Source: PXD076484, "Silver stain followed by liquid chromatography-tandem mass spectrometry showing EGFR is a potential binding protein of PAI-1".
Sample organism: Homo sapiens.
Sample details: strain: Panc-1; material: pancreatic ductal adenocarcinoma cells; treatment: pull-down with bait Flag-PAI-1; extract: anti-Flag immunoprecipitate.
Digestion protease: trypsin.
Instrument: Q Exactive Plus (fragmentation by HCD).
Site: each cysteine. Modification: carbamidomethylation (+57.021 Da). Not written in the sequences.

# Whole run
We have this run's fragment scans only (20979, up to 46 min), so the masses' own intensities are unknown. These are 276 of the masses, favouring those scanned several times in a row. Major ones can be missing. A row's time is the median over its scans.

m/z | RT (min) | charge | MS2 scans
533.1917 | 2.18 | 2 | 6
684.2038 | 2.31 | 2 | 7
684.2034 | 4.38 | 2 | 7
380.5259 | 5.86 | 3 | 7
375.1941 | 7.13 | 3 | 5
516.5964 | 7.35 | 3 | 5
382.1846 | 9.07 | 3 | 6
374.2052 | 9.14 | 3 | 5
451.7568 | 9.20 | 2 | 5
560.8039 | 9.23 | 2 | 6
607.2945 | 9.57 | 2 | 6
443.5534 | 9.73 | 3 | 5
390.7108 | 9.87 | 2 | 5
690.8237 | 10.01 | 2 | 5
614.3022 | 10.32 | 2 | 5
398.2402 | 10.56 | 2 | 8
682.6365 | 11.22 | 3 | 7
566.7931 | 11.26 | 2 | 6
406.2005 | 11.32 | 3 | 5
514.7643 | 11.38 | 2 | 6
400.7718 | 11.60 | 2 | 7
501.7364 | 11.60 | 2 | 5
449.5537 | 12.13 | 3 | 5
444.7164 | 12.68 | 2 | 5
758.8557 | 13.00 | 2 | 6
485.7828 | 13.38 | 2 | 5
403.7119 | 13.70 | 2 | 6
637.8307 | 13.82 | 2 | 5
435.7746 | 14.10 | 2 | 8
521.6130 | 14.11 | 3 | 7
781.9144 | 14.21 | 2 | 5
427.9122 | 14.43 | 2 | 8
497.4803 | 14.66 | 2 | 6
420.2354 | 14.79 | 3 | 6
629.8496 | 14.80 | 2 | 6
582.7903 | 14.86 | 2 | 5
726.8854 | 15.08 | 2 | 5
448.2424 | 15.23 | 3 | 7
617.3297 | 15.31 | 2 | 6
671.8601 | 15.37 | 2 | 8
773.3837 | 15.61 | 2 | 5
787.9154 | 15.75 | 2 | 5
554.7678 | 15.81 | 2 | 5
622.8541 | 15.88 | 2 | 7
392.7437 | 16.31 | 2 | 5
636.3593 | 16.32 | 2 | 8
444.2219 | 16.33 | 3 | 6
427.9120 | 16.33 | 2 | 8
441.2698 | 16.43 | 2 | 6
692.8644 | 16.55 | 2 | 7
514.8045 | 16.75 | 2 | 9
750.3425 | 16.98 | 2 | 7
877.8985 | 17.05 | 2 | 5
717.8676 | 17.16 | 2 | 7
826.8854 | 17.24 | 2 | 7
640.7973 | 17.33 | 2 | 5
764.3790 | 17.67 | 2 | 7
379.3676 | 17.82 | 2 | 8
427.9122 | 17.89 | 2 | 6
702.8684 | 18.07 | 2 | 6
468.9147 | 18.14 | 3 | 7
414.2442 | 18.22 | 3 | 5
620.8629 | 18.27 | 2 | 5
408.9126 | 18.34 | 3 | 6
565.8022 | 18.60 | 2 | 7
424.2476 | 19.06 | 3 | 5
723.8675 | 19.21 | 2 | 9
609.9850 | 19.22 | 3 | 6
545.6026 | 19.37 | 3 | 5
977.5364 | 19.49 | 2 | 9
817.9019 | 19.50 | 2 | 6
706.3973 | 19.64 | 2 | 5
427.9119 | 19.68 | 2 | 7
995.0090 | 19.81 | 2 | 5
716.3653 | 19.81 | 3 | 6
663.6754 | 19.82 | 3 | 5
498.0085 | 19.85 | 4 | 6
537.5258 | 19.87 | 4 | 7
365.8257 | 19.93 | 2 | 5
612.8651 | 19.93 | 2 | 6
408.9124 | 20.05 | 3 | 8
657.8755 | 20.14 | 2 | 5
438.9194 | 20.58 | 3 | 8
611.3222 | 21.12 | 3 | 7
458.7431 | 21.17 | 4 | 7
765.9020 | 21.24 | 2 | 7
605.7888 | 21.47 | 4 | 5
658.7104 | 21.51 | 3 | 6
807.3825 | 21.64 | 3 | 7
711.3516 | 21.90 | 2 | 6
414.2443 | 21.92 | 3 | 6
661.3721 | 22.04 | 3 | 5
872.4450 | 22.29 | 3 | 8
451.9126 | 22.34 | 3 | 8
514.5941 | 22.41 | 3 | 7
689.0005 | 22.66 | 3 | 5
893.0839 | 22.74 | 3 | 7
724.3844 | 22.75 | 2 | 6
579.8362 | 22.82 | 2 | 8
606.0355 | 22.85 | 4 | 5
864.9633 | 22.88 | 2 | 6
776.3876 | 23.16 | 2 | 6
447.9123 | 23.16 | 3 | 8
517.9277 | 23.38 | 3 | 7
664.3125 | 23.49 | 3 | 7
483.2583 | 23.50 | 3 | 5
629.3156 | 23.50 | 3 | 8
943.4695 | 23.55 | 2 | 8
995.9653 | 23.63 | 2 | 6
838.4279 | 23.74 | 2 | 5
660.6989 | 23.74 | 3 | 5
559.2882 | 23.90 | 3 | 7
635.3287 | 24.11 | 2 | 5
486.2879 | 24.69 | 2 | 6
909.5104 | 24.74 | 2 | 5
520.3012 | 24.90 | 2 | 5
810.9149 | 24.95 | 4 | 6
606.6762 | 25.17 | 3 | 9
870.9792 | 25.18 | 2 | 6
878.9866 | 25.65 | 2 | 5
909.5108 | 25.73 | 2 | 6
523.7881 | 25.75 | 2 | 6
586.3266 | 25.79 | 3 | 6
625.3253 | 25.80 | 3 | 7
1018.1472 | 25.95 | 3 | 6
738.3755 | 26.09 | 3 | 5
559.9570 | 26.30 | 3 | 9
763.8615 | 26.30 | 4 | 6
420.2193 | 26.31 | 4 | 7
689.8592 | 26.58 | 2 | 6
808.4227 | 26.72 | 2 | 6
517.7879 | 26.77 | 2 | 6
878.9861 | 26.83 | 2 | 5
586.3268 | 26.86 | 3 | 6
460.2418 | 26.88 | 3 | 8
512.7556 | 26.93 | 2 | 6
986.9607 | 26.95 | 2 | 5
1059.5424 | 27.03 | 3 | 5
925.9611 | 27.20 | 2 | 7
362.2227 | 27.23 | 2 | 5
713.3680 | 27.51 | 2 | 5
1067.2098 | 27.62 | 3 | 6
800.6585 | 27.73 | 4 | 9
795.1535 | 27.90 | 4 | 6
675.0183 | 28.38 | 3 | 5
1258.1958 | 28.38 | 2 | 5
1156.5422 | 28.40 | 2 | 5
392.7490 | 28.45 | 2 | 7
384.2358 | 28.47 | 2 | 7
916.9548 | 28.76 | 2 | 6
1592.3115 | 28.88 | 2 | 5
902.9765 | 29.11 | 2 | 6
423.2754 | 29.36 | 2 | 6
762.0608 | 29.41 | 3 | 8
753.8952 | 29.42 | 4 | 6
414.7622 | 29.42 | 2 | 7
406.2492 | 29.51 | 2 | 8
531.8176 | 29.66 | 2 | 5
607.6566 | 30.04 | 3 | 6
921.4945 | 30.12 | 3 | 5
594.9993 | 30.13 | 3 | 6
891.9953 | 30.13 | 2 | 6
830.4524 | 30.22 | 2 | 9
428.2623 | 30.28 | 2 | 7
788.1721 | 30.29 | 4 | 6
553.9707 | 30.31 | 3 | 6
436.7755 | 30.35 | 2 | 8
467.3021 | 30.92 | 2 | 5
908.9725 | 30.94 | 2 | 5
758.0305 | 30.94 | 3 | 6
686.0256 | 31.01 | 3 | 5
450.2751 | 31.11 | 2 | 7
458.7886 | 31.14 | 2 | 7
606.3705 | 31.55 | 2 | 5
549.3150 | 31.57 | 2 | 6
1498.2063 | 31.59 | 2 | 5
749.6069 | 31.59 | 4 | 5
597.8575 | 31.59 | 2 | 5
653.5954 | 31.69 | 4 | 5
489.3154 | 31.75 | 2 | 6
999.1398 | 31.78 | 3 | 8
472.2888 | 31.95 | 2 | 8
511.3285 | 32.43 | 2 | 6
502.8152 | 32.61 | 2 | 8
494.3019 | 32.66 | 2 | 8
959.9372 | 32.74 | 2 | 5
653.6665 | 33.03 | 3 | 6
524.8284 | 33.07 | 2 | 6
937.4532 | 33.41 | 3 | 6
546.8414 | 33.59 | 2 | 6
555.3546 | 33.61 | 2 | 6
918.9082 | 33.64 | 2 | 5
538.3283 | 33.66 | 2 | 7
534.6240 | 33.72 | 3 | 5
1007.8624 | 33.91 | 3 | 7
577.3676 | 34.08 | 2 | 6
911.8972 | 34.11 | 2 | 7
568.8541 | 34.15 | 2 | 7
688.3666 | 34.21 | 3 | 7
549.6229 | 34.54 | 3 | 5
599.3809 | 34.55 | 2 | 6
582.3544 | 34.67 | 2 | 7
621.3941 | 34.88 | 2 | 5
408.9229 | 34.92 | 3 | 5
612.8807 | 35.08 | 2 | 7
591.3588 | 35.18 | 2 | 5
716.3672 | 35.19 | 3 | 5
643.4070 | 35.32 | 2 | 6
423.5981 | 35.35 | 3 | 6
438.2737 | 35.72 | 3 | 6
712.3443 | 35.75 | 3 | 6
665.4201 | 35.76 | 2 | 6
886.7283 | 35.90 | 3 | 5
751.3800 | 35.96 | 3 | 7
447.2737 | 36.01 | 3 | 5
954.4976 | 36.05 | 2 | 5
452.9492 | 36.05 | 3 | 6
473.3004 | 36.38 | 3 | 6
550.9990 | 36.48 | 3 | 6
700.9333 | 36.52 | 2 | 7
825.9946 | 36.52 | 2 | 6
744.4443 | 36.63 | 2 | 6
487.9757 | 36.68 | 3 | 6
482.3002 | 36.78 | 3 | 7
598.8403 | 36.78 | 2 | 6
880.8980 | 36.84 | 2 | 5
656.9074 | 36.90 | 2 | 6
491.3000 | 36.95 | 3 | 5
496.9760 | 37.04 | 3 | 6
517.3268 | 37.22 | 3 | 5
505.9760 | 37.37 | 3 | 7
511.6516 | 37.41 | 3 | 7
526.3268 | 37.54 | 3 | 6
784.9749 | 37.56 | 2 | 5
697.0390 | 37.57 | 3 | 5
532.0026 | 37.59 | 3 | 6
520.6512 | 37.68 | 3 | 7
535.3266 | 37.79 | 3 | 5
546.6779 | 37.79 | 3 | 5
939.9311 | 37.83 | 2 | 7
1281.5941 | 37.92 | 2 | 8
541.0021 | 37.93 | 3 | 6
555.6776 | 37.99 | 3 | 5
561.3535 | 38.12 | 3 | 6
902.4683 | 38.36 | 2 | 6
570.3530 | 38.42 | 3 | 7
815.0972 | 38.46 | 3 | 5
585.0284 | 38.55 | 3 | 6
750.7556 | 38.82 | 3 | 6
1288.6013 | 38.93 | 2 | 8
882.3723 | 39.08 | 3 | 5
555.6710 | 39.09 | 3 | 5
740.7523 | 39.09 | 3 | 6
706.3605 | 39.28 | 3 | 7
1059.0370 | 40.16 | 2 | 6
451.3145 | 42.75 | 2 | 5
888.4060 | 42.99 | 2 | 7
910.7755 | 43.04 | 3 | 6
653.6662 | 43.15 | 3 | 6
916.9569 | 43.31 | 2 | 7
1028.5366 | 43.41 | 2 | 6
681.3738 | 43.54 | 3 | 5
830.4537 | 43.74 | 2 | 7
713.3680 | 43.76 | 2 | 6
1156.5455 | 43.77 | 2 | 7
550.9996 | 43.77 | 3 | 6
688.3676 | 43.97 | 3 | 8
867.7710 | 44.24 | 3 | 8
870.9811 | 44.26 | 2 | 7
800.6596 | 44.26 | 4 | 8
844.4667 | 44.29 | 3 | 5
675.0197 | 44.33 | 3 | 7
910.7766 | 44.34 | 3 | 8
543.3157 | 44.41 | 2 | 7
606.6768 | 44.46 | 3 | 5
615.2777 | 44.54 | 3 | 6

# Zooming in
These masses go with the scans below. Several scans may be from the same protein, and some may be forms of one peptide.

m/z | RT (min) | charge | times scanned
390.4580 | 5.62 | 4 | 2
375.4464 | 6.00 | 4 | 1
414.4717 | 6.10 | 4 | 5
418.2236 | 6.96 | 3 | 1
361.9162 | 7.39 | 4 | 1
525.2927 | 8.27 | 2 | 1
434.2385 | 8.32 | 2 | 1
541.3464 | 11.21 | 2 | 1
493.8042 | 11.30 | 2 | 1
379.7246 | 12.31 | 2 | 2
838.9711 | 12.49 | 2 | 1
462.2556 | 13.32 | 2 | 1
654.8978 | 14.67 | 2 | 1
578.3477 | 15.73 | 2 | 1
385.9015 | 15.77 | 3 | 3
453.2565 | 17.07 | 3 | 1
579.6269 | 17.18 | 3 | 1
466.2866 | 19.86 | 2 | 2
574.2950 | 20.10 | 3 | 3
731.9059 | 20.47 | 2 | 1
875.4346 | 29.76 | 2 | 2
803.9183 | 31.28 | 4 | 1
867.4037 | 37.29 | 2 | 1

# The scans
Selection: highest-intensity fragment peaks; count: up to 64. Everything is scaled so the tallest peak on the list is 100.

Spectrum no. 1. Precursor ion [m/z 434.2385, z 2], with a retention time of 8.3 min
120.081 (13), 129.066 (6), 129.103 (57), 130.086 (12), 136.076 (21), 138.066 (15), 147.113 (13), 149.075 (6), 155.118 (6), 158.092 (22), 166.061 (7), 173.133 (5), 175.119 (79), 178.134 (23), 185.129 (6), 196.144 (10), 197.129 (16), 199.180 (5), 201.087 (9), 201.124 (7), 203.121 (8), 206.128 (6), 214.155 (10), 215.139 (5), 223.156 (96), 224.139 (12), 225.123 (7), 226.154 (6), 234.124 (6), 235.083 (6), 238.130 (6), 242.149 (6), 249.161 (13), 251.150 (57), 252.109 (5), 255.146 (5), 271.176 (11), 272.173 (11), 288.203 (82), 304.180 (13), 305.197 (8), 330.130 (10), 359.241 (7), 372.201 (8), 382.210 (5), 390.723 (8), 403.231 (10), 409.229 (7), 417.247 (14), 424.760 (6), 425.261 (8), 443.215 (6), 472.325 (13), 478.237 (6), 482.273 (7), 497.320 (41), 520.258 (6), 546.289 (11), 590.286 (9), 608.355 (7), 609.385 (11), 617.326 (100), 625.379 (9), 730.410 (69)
Ranked matches:
1. HLAEELR, 0.99
Protein: Cyclin-D1-binding protein 1 (CCNDBP1, O95273) (or a close relative)
Marked peaks: y5 at 617.326, a2 at 223.156, y2 at 288.203, y1 at 175.119, y6 at 730.410, b2 at 251.150, y1-NH3 at 158.092, y3 at 417.247, b3-H2O at 304.180, y2-NH3 at 271.176, y4 at 546.289, internal-AEE at 330.130, internal-AE at 201.087, internal-LA at 185.129, internal-LAEE at 443.215

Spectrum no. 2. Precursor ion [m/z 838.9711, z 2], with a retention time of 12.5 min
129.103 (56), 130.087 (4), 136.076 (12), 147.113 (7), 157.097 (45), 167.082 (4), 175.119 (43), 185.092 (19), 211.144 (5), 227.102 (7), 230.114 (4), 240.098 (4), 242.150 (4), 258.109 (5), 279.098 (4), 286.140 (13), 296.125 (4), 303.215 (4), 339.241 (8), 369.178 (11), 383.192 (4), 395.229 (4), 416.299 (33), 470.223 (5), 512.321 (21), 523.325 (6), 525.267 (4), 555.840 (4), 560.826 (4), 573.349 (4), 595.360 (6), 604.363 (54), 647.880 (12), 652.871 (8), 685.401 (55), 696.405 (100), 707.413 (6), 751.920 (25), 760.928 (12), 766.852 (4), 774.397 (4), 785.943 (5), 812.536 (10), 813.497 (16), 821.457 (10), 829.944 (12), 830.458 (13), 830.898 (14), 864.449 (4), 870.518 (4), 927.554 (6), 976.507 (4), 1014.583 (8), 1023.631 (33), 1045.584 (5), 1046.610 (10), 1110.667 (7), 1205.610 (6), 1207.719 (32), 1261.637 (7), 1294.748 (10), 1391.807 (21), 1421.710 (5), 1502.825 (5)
Ranked matches:
1. GVEPSPSPIKPGDIKR, 0.99
Protein: Ubiquitin recognition factor in ER-associated degradation protein 1 (UFD1, Q92890)
Marked peaks: y13++ at 696.405, a2 at 129.103, y6 at 685.401, y11++ at 604.363, b2 at 157.097, y1 at 175.119, y9 at 1023.631, y3 at 416.299, y11 at 1207.719, b15++ at 751.920, y9++ at 512.321, y13 at 1391.807, internal-PS at 185.092, y7 at 813.497, b3 at 286.140, precursor-NH3++ at 830.458, y14++ at 760.928, y12++ at 647.880, internal-PSPS at 369.178, y12 at 1294.748, internal-PIK at 339.241, b13 at 1261.637, y10 at 1110.667, internal-EP at 227.102, y11-H2O++ at 595.360, internal-PSPIK at 523.325, b15 at 1502.825, internal-PI at 211.144, b5 at 470.223, internal-PSPI at 395.229, b4 at 383.192, internal-PS-H2O at 167.082, b9 at 864.449, y10++ at 555.840, y2 at 303.215

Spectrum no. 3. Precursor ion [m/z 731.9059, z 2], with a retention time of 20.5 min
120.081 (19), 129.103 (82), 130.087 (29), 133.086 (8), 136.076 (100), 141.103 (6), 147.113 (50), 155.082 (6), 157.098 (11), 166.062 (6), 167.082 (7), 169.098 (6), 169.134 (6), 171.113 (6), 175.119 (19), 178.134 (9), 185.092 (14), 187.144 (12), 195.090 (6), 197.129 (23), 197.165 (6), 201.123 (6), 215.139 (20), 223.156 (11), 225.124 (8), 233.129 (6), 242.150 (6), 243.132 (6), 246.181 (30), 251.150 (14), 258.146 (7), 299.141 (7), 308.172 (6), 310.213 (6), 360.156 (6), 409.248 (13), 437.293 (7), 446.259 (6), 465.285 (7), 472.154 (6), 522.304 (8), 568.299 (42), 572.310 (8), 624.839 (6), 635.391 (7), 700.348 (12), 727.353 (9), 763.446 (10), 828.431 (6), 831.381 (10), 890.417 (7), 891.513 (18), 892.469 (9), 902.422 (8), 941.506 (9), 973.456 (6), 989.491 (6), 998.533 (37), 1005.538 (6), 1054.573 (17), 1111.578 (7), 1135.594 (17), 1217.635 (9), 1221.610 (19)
Ranked matches:
1. LTLHGLQQYYVK, 0.99
Protein: ATP-dependent RNA helicase DDX39A (DDX39A, O00148) (or a close relative)
Marked peaks: imm(Y) at 136.076, y1-H2O at 129.103, y1 at 147.113, y9++ at 568.299, y8 at 998.533, y2 at 246.181, y1-NH3 at 130.087, b2-H2O at 197.129, b2 at 215.139, b8 at 891.513, y9 at 1135.594, b9 at 1054.573, internal-LH at 251.150, y3 at 409.248, a2 at 187.144, internal-LH-CO at 223.156, b7 at 763.446, b10 at 1217.635, y7 at 941.506, y4 at 572.310, b5 at 522.304, b4 at 465.285, b6 at 635.391, b3-H2O at 310.213, internal-GL at 171.113, b8++ at 446.259, internal-LHG at 308.172, internal-LQ at 242.150, internal-HG at 195.090, y6 at 828.431, y10++ at 624.839
Further peaks fit a co-eluting peptide: EMNDAAMFYTNR (2+, m/z 731.81): y1 at 175.119, y5 at 700.348, y6 at 831.381, y7 at 902.422, y8 at 973.456

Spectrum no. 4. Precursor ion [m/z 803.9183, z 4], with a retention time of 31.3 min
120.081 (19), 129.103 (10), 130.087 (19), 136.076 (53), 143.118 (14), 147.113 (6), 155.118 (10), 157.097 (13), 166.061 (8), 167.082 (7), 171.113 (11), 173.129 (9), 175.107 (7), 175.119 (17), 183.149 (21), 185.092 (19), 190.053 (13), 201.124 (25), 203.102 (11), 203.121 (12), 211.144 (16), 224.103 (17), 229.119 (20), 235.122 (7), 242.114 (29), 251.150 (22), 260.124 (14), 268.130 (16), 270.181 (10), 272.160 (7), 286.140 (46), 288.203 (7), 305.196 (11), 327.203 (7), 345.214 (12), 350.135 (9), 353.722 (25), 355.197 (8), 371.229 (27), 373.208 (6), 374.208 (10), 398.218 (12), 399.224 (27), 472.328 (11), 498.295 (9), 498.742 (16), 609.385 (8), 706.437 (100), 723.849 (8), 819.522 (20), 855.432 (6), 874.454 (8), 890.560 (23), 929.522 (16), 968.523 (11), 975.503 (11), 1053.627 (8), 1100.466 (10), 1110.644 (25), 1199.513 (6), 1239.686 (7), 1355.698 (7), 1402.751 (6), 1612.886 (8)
Ranked matches: no reliable match

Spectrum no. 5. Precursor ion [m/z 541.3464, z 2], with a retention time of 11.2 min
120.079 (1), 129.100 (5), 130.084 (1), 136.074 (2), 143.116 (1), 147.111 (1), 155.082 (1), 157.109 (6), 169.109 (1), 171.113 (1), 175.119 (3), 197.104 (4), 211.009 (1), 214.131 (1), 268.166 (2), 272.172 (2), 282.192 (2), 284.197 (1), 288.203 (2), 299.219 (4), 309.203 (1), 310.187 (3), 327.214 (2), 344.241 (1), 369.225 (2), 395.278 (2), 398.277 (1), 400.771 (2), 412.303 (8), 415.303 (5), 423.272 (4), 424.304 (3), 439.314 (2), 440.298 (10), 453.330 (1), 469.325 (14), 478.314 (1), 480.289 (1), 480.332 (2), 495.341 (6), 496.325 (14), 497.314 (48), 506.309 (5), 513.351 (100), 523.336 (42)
Ranked matches:
1. RGLLEKPLR, 0.99
Protein: EvC complex member EVC (EVC, P57679)
Marked peaks: y4 at 513.351, y4-NH3 at 496.325, b4 at 440.298, a4 at 412.303, y4-H2O at 495.341, y1-H2O at 157.109, b2-NH3 at 197.104, a3 at 299.219, b4-NH3 at 423.272, y1 at 175.119, b3-NH3 at 310.187, b3 at 327.214, y2 at 288.203, internal-GLL at 284.197, b2 at 214.131, internal-GL at 171.113, b3-H2O at 309.203

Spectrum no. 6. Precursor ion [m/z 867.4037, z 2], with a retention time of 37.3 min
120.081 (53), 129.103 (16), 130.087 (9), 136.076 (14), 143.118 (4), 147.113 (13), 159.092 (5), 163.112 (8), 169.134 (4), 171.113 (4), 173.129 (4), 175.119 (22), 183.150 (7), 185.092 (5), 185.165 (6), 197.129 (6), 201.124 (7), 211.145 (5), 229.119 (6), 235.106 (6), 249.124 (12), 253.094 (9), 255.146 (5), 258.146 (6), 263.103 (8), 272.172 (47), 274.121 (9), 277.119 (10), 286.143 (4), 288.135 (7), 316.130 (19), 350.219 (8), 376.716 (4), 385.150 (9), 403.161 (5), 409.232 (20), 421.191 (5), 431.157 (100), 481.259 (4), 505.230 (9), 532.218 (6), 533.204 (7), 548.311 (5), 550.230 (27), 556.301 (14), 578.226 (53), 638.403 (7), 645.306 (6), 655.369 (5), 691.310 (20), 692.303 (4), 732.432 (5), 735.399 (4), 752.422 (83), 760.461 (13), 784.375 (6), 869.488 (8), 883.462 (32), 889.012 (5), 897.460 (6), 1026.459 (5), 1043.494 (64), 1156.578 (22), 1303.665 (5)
Ranked matches:
1. [Gln->pyro-Glu]-QGFDFLCMPVFHPR, 0.99
Protein: Protein arginine N-methyltransferase 5 (PRMT5, O14744)
Marked peaks: b4 at 431.157, y6 at 752.422, y8 at 1043.494, imm(F) at 120.081, b5 at 578.226, y2 at 272.172, y7 at 883.462, a5 at 550.230, y9 at 1156.578, y1 at 175.119, y3 at 409.232, b6 at 691.310, b3 at 316.130, y4 at 556.301, internal-LC at 274.121, internal-FD at 263.103, a3 at 288.135, internal-FD-CO at 235.106, internal-PV at 197.129, a4 at 403.161, y8-NH3 at 1026.459, y5 at 655.369, internal-FLC at 421.191, y2-NH3 at 255.146, internal-PV-CO at 169.134, y6-NH3 at 735.399, internal-PVFH at 481.259

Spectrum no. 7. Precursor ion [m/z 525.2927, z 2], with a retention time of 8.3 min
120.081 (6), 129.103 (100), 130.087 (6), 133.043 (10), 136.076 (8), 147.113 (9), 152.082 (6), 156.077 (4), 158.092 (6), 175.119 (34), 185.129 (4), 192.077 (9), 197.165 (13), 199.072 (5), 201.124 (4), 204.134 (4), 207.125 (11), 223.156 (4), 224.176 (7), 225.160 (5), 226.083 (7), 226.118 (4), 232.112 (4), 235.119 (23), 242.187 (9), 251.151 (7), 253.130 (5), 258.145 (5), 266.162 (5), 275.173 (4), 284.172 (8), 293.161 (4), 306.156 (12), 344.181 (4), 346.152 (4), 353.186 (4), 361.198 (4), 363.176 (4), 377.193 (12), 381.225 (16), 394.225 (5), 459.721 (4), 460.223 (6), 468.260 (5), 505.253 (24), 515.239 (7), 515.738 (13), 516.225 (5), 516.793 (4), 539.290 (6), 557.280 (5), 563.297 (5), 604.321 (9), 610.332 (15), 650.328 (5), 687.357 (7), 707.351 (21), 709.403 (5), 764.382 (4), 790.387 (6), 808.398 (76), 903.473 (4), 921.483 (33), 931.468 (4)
Ranked matches:
1. KLTGSTVGMR, 0.99
Protein: Diphosphomevalonate decarboxylase (MVD, P53602)
Marked peaks: y8 at 808.398, y1 at 175.119, y9 at 921.483, y7 at 707.351, y2 at 306.156, b2 at 242.187, b2-H2O at 224.176, y8-H2O at 790.387, y1-NH3 at 158.092, y5 at 563.297, y6 at 650.328, b2-NH3 at 225.160, internal-TVG at 258.145, y9-H2O at 903.473, y3-NH3 at 346.152

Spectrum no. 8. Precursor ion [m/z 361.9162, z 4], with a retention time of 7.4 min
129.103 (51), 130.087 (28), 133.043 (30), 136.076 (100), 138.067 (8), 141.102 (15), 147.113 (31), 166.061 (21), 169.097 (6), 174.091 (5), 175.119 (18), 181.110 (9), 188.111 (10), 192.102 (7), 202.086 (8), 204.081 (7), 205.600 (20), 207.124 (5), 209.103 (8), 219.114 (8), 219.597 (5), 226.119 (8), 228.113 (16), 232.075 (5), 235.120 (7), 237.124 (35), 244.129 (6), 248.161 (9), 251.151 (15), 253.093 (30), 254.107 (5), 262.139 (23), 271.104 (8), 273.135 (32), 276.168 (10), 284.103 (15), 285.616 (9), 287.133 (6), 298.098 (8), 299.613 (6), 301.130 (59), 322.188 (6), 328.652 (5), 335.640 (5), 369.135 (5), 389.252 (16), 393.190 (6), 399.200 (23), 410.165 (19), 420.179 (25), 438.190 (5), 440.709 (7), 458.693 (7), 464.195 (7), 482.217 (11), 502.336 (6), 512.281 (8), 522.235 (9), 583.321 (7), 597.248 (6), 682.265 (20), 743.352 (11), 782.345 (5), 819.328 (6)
Ranked matches:
1. TYHYHCALHDK, 0.99
Protein: PHD finger protein 6 (PHF6, Q8IWS0)
Marked peaks: imm(Y) at 136.076, y1-H2O at 129.103, a2 at 237.124, y1 at 147.113, imm(C(cam)) at 133.043, y1-NH3 at 130.087, y2 at 262.139, y3 at 399.200, y6 at 743.352, precursor+++ at 482.217, y4 at 512.281, y7++ at 440.709, internal-YHY at 464.195, y5 at 583.321, internal-ALH at 322.188, y2-H2O at 244.129, internal-HCA at 369.135, internal-HYH at 438.190

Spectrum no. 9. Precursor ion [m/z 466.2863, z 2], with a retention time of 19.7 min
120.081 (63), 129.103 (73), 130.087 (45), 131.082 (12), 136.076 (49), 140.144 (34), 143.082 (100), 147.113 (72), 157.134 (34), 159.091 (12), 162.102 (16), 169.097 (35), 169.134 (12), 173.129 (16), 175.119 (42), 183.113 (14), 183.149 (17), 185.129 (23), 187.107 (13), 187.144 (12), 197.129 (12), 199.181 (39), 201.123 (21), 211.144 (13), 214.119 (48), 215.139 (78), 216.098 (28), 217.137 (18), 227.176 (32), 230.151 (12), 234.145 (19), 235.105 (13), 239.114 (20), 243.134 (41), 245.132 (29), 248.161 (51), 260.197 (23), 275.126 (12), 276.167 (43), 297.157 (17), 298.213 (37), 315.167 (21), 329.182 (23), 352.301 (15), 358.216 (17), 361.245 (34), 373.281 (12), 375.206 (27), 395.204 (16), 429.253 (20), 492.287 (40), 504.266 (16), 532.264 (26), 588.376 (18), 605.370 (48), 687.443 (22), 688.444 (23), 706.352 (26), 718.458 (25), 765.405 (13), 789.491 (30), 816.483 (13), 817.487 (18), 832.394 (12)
Ranked matches:
1. AAALLMLTK, 0.99
Protein: Cyclin-D1-binding protein 1 (CCNDBP1, O95273)
Marked peaks: b2 at 143.082, y1-H2O at 129.103, y1 at 147.113, y2 at 248.161, y5 at 605.370, b3 at 214.119, y1-NH3 at 130.087, y4 at 492.287, internal-ALL at 298.213, y3 at 361.245, y7 at 789.491, y6 at 718.458, internal-ALLM at 429.253, internal-LLM at 358.216, y2-H2O at 230.151
Further peaks fit a co-eluting peptide: IEVSQLLK (2+, m/z 465.29): b2 at 243.134, y2 at 260.197, y3 at 373.281, y5 at 588.376, y6 at 687.443, y7 at 816.483

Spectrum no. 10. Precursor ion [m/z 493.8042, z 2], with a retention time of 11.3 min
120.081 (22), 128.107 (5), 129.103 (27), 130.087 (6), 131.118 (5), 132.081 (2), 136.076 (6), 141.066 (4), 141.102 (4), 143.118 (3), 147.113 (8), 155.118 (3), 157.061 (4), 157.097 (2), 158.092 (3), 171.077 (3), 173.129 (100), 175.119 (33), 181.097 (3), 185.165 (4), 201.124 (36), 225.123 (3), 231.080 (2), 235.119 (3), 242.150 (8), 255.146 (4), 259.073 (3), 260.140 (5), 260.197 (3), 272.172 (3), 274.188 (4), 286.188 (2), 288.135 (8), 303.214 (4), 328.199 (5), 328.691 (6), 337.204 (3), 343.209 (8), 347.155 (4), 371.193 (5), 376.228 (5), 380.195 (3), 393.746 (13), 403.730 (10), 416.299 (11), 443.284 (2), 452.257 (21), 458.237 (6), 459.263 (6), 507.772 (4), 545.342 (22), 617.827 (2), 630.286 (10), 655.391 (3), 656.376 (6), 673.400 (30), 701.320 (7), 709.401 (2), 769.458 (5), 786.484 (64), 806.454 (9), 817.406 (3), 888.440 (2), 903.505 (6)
Ranked matches:
1. TVLQEIKR, 0.99
Protein: PHD finger protein 6 (PHF6, Q8IWS0)
Marked peaks: a2 at 173.129, y6 at 786.484, b2 at 201.124, y1 at 175.119, y5 at 673.400, y4 at 545.342, y6++ at 393.746, y3 at 416.299, internal-LQ at 242.150, y5-NH3 at 656.376, y5-NH3++ at 328.691, internal-LQE at 371.193, y6-NH3 at 769.458, y5-H2O++ at 328.199, y2 at 303.214, y5++ at 337.204, y1-NH3 at 158.092, y5-H2O at 655.391, y2-NH3 at 286.188, y7++ at 443.284

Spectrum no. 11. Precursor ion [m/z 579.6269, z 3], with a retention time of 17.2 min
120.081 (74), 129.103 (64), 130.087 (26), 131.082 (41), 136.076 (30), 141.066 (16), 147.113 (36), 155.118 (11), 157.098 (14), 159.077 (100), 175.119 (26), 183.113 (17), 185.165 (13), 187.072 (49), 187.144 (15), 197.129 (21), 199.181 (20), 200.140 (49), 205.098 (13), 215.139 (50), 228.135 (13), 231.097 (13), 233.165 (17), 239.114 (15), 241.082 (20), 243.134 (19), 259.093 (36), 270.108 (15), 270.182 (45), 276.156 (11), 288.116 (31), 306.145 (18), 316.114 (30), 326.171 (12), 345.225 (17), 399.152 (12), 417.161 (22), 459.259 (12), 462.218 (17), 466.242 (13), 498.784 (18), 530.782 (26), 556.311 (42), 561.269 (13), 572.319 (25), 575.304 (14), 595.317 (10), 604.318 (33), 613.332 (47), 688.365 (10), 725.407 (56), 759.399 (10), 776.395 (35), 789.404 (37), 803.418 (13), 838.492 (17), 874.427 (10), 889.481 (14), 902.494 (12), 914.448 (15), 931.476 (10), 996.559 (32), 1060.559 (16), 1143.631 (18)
Ranked matches:
1. TGEEIFGTIGM[Oxidation]RPNAK, 0.99
Protein: Protein arginine N-methyltransferase 1 (PRMT1, Q99873)
Marked peaks: b2 at 159.077, imm(F) at 120.081, y1-H2O at 129.103, y7-CH4SO at 725.407, y2-H2O at 200.140, a2 at 131.082, y7 at 789.404, y1 at 147.113, y11++ at 604.318, y10-CH4SO at 996.559, b3 at 288.116, internal-GEE at 316.114, y10++ at 530.782, y1-NH3 at 130.087, y11-CH4SO++ at 572.319, b4 at 417.161, internal-FGT at 306.145, y10-CH4SO++ at 498.784, y11-CH4SO at 1143.631, y8-CH4SO at 838.492, y10 at 1060.559, b2-H2O at 141.066, b3-H2O at 270.108, y8 at 902.494, b4-H2O at 399.152, y11-H2O++ at 595.317

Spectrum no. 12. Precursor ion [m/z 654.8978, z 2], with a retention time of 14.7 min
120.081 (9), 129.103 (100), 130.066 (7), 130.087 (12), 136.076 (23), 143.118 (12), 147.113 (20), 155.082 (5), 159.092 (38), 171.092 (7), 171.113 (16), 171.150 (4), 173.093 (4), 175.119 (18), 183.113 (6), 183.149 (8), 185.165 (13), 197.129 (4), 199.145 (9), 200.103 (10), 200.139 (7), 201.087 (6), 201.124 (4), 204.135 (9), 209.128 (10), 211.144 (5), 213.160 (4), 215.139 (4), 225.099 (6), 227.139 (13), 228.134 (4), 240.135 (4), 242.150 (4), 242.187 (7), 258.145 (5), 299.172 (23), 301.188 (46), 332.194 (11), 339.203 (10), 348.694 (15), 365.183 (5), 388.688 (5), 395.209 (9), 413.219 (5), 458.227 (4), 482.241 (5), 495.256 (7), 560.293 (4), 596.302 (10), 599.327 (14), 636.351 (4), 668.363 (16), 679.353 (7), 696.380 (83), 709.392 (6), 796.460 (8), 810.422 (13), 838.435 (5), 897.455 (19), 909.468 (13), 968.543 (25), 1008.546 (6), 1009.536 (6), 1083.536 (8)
Ranked matches:
1. VLKPIQLTDPGK, 0.90
Protein: RNA 3'-terminal phosphate cyclase-like protein (RCL1, Q9Y2P8)
Marked peaks: y1-H2O at 129.103, y3 at 301.188, y9 at 968.543, y1 at 147.113, a2 at 185.165, y1-NH3 at 130.087, y2 at 204.135, b2 at 213.160
Further peaks fit a co-eluting peptide: VAQVAEITYGQK (2+, m/z 653.85): b2 at 171.113, b3 at 299.172, y3 at 332.194, y4 at 495.256, y5 at 596.302, y6 at 709.392, y7 at 838.435, y8 at 909.468

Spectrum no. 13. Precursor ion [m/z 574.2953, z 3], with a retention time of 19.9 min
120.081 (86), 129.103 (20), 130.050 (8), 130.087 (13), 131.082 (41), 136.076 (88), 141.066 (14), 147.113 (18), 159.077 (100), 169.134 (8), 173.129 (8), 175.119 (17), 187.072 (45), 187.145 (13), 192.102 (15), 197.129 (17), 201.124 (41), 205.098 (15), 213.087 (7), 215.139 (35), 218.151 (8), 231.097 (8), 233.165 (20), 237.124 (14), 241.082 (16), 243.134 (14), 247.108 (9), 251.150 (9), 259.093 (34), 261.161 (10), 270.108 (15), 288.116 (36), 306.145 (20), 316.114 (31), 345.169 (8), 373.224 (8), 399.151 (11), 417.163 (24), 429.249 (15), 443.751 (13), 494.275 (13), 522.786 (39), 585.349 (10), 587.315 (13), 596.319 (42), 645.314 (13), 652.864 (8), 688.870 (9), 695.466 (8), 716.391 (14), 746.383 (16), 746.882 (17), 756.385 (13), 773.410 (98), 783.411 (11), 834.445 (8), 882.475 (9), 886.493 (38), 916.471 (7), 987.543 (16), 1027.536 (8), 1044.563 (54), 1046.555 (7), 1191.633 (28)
Relative to scan 11, the neutral mass is about 15.99 Da lighter. Recurring here: that scan's b2, b3, b4 and y1. Shifted by that mass, divided by the ion's charge: scan 11's y7 to 773.410, y8 to 886.493, y10 to 1044.563, y10++ to 522.786, y11++ to 596.319.
Ranked matches:
1. TGEEIFGTIGMRPNAK, 0.99
Protein: Protein arginine N-methyltransferase 1 (PRMT1, Q99873)
Marked peaks: b2 at 159.077, y7 at 773.410, imm(F) at 120.081, y10 at 1044.563, internal-GE at 187.072, y11++ at 596.319, y2-NH3 at 201.124, a2 at 131.082, y10++ at 522.786, y8 at 886.493, b3 at 288.116, internal-TI at 215.139, internal-EE at 259.093, internal-GEE at 316.114, y11 at 1191.633, b4 at 417.163, internal-IF-CO at 233.165, internal-FGT at 306.145, y1-H2O at 129.103, y1 at 147.113, internal-TI-H2O at 197.129, y9 at 987.543, internal-EE-H2O at 241.082, internal-FG at 205.098, b3-H2O at 270.108, y4 at 429.249, b2-H2O at 141.066, internal-EI at 243.134, y6 at 716.391, y1-NH3 at 130.087, y11-H2O++ at 587.315, internal-TI-CO at 187.145, y8++ at 443.751, y9++ at 494.275, y7-NH3 at 756.385, b4-H2O at 399.151, internal-IF at 261.161, y5 at 585.349, y10-NH3 at 1027.536, y12++ at 652.864, internal-EE-CO at 231.097, y2 at 218.151, internal-GMR at 345.169

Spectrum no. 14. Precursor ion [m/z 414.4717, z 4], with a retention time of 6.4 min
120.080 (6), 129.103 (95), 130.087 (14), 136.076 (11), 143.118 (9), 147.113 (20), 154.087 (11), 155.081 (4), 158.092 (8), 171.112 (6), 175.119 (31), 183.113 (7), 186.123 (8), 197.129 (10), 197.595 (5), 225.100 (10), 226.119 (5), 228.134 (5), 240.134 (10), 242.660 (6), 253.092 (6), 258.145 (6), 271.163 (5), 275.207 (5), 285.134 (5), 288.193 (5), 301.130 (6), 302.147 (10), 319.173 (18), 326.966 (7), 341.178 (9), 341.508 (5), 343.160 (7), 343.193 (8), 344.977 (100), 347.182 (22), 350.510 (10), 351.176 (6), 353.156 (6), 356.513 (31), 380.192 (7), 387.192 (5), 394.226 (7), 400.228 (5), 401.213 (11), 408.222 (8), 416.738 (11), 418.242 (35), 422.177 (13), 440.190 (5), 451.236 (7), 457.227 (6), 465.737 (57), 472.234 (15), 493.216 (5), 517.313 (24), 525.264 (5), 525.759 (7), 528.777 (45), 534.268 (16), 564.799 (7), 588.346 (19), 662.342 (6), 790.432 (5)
Ranked matches:
1. RRVEHHDHAVVSGR, 0.99
Protein: Apoptosis-inducing factor 1, mitochondrial (AIFM1, O95831)
Marked peaks: b7++ at 465.737, y4 at 418.242, y1 at 175.119, b8+++ at 356.513, y5 at 517.313, y6 at 588.346, y3 at 319.173, b8++ at 534.268, y4-NH3 at 401.213, y3-NH3 at 302.147, b6++ at 408.222, y1-NH3 at 158.092, b8-NH3++ at 525.759, b9+++ at 380.192, b7-NH3++ at 457.227, y4-H2O at 400.228, b8-H2O++ at 525.264, b4++ at 271.163

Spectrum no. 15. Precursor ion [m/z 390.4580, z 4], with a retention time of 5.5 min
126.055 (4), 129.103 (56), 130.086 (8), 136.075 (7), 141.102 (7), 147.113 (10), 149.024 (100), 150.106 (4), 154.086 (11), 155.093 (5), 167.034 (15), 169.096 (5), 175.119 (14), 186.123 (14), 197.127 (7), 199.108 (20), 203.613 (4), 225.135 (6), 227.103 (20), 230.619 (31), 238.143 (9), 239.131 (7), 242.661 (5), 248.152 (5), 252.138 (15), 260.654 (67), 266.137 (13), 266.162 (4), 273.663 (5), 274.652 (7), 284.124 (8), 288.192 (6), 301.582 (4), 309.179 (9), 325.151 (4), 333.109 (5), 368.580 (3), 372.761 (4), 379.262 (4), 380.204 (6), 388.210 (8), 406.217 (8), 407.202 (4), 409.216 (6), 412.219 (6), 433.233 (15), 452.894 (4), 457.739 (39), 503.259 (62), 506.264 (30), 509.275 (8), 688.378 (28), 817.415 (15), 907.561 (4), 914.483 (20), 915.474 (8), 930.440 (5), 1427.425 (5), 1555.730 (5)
Ranked matches:
1. HKNPAPPEGKPSSGR, 0.99
Protein: BLOC-1-related complex subunit 6 (BORCS6, Q96GS4)
Marked peaks: y5 at 503.259, y9++ at 457.739, b4-NH3++ at 230.619, y10++ at 506.264, y7 at 688.378, y9 at 914.483, y8 at 817.415, y1 at 175.119, b5-NH3++ at 266.137, internal-PEG at 284.124, internal-PPEGK at 509.275, b5++ at 274.652, b4++ at 239.131, y8++ at 409.216, internal-PEGK at 412.219, b3 at 380.204, b2-H2O at 248.152, b2 at 266.162

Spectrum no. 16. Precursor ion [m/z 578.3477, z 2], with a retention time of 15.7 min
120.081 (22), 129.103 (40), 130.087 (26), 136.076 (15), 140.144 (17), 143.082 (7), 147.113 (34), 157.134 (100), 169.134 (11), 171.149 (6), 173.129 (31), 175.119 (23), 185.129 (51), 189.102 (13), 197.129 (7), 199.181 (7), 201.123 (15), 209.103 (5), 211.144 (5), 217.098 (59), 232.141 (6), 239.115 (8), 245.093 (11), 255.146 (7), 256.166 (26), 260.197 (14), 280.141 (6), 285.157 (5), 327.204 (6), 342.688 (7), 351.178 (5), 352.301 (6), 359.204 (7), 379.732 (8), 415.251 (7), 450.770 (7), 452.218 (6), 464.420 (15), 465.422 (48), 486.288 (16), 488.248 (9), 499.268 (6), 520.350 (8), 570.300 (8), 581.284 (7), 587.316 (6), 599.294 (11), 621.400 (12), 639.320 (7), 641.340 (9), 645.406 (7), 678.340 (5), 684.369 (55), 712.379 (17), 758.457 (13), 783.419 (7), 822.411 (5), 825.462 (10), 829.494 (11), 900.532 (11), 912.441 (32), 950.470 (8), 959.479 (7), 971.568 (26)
Ranked matches:
1. AIAAAHTFLLK, 0.99
Protein: Cartilage-associated protein (CRTAP, O75718)
Marked peaks: a2 at 157.134, b2 at 185.129, y1-H2O at 129.103, y1 at 147.113, y9 at 971.568, y1-NH3 at 130.087, b3 at 256.166, imm(F) at 120.081, y9++ at 486.288, y2 at 260.197, y6 at 758.457, y5 at 621.400, y8 at 900.532, y7 at 829.494, y4 at 520.350, y6++ at 379.732, y7++ at 415.251, b8 at 783.419, y8++ at 450.770, internal-AAH at 280.141, internal-HTFL at 499.268, b4 at 327.204, internal-AAAH at 351.178

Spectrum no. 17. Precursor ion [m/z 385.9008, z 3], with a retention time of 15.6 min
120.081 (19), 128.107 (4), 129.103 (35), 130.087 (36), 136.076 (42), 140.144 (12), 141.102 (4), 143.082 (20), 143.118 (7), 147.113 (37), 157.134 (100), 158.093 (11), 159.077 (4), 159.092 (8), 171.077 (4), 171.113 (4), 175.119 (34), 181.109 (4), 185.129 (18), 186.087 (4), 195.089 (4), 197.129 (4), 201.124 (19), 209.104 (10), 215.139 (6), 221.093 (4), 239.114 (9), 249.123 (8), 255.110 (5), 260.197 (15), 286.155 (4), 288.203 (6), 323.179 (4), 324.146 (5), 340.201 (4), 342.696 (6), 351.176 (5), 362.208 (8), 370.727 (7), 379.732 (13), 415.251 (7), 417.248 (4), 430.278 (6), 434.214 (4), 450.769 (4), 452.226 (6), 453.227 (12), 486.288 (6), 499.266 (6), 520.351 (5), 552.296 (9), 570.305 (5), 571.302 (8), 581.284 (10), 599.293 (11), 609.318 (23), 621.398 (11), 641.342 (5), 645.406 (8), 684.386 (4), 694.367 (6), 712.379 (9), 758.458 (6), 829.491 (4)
Same neutral mass as scan 16, at another charge and at about the same time. Recurring here: scan 16's y4, y5, y6, y6++, y7, y7++, y8++ and y9++.
Ranked matches:
1. AIAAAHTFLLK, 0.99
Protein: Cartilage-associated protein (CRTAP, O75718)
Marked peaks: a2 at 157.134, y1 at 147.113, y1-NH3 at 130.087, y1-H2O at 129.103, imm(F) at 120.081, b2 at 185.129, y2 at 260.197, y6++ at 379.732, y5 at 621.398, internal-TFL at 362.208, y6-H2O++ at 370.727, y7++ at 415.251, y9++ at 486.288, internal-HTFL at 499.266, y6 at 758.458, y4 at 520.351, internal-AAAH at 351.176, y7 at 829.491, y8++ at 450.769

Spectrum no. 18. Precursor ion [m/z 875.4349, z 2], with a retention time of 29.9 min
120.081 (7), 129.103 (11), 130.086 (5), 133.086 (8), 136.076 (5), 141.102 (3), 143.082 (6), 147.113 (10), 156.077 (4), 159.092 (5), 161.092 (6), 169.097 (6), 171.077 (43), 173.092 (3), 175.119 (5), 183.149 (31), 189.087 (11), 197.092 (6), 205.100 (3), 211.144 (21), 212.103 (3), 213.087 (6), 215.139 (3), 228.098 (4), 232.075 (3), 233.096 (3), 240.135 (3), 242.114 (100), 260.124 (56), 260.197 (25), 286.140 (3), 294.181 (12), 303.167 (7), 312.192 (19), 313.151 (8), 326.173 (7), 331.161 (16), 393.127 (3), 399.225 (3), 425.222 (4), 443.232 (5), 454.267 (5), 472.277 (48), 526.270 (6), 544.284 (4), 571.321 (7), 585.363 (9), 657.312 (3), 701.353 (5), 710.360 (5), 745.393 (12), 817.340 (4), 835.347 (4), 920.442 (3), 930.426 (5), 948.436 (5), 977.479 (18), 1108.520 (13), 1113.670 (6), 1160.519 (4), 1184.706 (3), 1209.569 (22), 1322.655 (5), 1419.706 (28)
Ranked matches:
1. STAAPLTMTMCLPDLK, 0.99
Protein: GDP-fucose protein O-fucosyltransferase 1 (POFUT1, Q9H488)
Marked peaks: b3-H2O at 242.114, b3 at 260.124, y4 at 472.277, b2-H2O at 171.077, internal-PL-CO at 183.149, y12 at 1419.706, y2 at 260.197, y10 at 1209.569, internal-PL at 211.144, internal-PLT at 312.192, y8 at 977.479, b4 at 331.161, y9 at 1108.520, internal-PLT-H2O at 294.181, y6 at 745.393, b2 at 189.087, y1-H2O at 129.103, y1 at 147.113, y5 at 585.363, b4-H2O at 313.151, a4 at 303.167, internal-LPD at 326.173, internal-PD at 213.087, a2 at 161.092, internal-AA at 143.082, internal-AP at 169.097, y1-NH3 at 130.086, y11 at 1322.655, y12-H2O++ at 701.353, internal-PLTM at 443.232, y12++ at 710.360, y4-H2O at 454.267, internal-PLTMT at 544.284, internal-AAP at 240.135, internal-TA at 173.092, internal-TMC at 393.127, internal-AP-CO at 141.102, internal-LT at 215.139, internal-TM at 233.096, internal-TM-CO at 205.100

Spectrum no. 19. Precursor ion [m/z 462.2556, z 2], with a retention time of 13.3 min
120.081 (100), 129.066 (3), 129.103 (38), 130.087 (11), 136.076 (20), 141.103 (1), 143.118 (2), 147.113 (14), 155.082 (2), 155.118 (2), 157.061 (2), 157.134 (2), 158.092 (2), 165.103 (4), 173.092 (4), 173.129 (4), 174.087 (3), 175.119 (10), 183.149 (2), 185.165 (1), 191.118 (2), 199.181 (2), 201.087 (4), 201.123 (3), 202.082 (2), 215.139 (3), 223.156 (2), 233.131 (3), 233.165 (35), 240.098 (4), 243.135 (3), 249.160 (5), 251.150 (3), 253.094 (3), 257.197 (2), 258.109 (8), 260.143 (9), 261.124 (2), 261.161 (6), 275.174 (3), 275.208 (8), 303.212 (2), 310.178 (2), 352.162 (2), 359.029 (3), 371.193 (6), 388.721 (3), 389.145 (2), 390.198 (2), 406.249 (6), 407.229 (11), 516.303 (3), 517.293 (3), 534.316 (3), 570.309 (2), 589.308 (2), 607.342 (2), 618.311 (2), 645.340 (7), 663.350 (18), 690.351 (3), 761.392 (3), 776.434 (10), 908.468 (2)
Ranked matches:
1. FLEQMKK, 0.99
Protein: eIF5-mimic protein 2 (BZW1, Q7L1Q6)
Marked peaks: imm(F) at 120.081, y1-H2O at 129.103, a2 at 233.165, y5 at 663.350, y1 at 147.113, y1-NH3 at 130.087, y6 at 776.434, internal-MK at 260.143, internal-EQ at 258.109, y2 at 275.208, y5-H2O at 645.340, y3 at 406.249, internal-LEQ at 371.193, b2 at 261.161, internal-EQ-H2O at 240.098, internal-LE at 243.135, internal-LE-CO at 215.139, y6++ at 388.721, b3 at 390.198, y2-H2O at 257.197

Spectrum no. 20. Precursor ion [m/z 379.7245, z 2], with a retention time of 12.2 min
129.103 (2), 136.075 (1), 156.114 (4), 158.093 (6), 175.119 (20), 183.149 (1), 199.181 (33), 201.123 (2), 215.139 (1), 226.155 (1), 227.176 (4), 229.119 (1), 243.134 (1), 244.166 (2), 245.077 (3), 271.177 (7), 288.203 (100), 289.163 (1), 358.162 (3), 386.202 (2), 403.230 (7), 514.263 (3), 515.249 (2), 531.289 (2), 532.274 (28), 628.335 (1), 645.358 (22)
Ranked matches:
1. LIPGSSGK, 0.55
Protein: G protein-regulated inducer of neurite outgrowth 1 (GPRIN1, Q7Z2K8), if the peptide is right
Marked peaks: a2 at 199.181, y6 at 532.274, y7 at 645.358, b2 at 227.176, y6-H2O at 514.263, y1-H2O at 129.103, y6-NH3 at 515.249, y7-NH3 at 628.335

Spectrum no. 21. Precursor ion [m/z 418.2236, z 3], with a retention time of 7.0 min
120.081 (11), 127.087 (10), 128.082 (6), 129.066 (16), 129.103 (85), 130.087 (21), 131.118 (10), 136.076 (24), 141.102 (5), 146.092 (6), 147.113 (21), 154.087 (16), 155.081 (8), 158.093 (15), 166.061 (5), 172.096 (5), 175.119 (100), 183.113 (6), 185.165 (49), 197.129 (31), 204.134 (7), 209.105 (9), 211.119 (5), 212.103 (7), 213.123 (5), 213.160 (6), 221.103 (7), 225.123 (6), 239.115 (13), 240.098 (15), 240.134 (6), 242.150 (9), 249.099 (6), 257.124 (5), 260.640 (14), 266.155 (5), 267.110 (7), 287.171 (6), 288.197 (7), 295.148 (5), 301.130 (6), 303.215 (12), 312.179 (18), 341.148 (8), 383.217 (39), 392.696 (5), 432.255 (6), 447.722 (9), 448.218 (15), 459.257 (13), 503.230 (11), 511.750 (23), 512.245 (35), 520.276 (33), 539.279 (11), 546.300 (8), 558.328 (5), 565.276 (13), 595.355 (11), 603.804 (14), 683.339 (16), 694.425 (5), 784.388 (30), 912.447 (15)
Ranked matches:
1. VLQQTYHAHR, 0.99
Protein: Urokinase-type plasminogen activator (PLAU, P00749)
Marked peaks: y1 at 175.119, a2 at 185.165, y3 at 383.217, y8-NH3++ at 512.245, y4 at 520.276, y6 at 784.388, imm(Y) at 136.076, y8-H2O++ at 511.750, y2 at 312.179, y5 at 683.339, y7 at 912.447, y7-NH3++ at 448.218, y1-NH3 at 158.093, y4++ at 260.640, y7-H2O++ at 447.722, internal-LQ at 242.150, internal-HA at 209.105, b2 at 213.160, internal-YH at 301.130, y2-NH3 at 295.148, y6++ at 392.696, internal-QQ at 257.124

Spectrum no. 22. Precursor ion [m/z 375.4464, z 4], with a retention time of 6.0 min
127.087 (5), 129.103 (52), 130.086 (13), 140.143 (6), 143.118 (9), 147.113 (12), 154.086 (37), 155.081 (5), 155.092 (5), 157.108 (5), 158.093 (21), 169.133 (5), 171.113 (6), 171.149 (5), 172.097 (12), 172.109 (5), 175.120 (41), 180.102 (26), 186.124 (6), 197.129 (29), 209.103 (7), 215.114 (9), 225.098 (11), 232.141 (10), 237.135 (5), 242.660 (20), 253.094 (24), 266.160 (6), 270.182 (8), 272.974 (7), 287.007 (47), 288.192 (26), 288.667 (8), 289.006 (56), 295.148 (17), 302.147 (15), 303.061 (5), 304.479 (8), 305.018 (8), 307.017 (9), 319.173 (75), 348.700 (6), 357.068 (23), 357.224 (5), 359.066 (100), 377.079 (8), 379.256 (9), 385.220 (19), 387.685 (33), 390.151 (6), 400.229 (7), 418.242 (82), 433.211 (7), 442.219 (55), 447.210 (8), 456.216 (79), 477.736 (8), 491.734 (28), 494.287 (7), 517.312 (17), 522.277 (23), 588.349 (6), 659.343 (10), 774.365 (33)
Compared with scan 14, the neutral mass is about 156.10 Da lighter. Shared peaks include scan 14's y1, y3, y4, y5 and y6. Moved by the same mass, divided by the ion's charge: scan 14's b7++ to 387.685 (b6++ here), b8++ to 456.216 (b7++ here), b8+++ to 304.479 (b7+++ here).
Ranked matches:
1. RVEHHDHAVVSGR, 0.99
Protein: Apoptosis-inducing factor 1, mitochondrial (AIFM1, O95831)
Marked peaks: y4 at 418.242, b7++ at 456.216, y3 at 319.173, b12+++ at 442.219, y1 at 175.120, b6++ at 387.685, b6 at 774.365, b8++ at 491.734, internal-HD at 253.094, b4 at 522.277, y1-NH3 at 158.093, b3 at 385.220, y5 at 517.312, y3-NH3 at 302.147, internal-HD-CO at 225.098, y2 at 232.141, b5 at 659.343, y2-NH3 at 215.114, internal-AV-CO at 143.118, b7+++ at 304.479, b7-H2O++ at 447.210, internal-AVV at 270.182, y4-H2O at 400.229, internal-HA at 209.103, a4 at 494.287, internal-AV at 171.113, internal-HHD at 390.151, y6 at 588.349, a3 at 357.224, y1-H2O at 157.108

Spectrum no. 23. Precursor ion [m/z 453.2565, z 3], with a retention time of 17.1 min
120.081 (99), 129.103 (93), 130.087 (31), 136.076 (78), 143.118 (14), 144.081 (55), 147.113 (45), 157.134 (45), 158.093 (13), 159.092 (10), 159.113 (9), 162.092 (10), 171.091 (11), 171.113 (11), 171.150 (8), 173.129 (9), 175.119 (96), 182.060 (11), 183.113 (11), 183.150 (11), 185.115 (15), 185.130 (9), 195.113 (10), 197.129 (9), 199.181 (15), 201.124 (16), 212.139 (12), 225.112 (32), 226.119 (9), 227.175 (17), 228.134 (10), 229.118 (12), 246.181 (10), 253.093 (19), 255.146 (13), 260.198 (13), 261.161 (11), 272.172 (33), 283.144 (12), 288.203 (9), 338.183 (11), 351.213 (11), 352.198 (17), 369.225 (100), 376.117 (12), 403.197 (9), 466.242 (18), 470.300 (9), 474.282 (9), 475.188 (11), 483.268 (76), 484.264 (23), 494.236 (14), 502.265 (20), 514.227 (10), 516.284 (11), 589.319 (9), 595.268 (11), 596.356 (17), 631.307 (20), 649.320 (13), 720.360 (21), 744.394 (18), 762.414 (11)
Ranked matches:
1. EYKVEILNPPR, 0.99
Protein: Ubiquitin-like domain-containing CTD phosphatase 1 (UBLCP1, Q8WVY7)
Marked peaks: y3 at 369.225, y1 at 175.119, imm(Y) at 136.076, y4 at 483.268, y2 at 272.172, b5-H2O at 631.307, b4-H2O at 502.265, b6-H2O at 744.394, y4-NH3 at 466.242, y5 at 596.356, y3-NH3 at 352.198, y3++ at 185.115, b5 at 649.320, y1-NH3 at 158.093, y2-NH3 at 255.146, y3-H2O at 351.213, internal-KVEI at 470.300, b3-H2O at 403.197

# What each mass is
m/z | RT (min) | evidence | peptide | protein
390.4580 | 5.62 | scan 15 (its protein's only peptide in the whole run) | HKNPAPPEGKPSSGR | BORCS6 (rests on one peptide)
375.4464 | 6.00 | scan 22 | RVEHHDHAVVSGR | AIFM1
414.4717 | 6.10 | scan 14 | RRVEHHDHAVVSGR | AIFM1
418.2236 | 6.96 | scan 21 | VLQQTYHAHR | PLAU
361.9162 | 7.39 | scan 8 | TYHYHCALHDK | PHF6
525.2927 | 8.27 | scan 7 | KLTGSTVGMR | MVD
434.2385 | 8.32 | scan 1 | HLAEELR | CCNDBP1 (or a close relative)
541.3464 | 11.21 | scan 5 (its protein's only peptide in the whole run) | RGLLEKPLR | EVC (rests on one peptide)
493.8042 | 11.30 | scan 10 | TVLQEIKR | PHF6
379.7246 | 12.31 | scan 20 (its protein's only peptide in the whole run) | LIPGSSGK (uncertain) | GPRIN1, if the peptide is right (rests on one peptide)
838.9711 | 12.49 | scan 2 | GVEPSPSPIKPGDIKR | UFD1
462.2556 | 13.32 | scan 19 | FLEQMKK | BZW1
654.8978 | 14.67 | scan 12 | VLKPIQLTDPGK | RCL1
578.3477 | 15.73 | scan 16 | AIAAAHTFLLK | CRTAP
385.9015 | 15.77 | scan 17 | AIAAAHTFLLK | CRTAP
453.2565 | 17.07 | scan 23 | EYKVEILNPPR | UBLCP1
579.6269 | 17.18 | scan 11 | TGEEIFGTIGM[Oxidation]RPNAK | PRMT1
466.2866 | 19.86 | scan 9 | AAALLMLTK | CCNDBP1
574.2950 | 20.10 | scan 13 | TGEEIFGTIGMRPNAK | PRMT1
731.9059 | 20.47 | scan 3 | LTLHGLQQYYVK | DDX39A (or a close relative)
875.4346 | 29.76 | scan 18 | STAAPLTMTMCLPDLK | POFUT1
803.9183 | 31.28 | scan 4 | unassigned | -
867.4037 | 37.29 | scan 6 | [Gln->pyro-Glu]-QGFDFLCMPVFHPR | PRMT5

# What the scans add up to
- Scans 1 and 9: 2 peptides of Cyclin-D1-binding protein 1 (CCNDBP1, O95273). These scans cover residues 23-29 and 171-179 of its 360 residues. 1 of the peptides could also come from a close relative.
- Scans 8 and 10: 2 peptides of PHD finger protein 6 (PHF6, Q8IWS0). These scans cover residues 102-112 and 267-274 of its 365 residues.
- Scans 14 and 22: 2 peptides of Apoptosis-inducing factor 1, mitochondrial (AIFM1, O95831). These scans cover residues 450-463 of its 613 residues.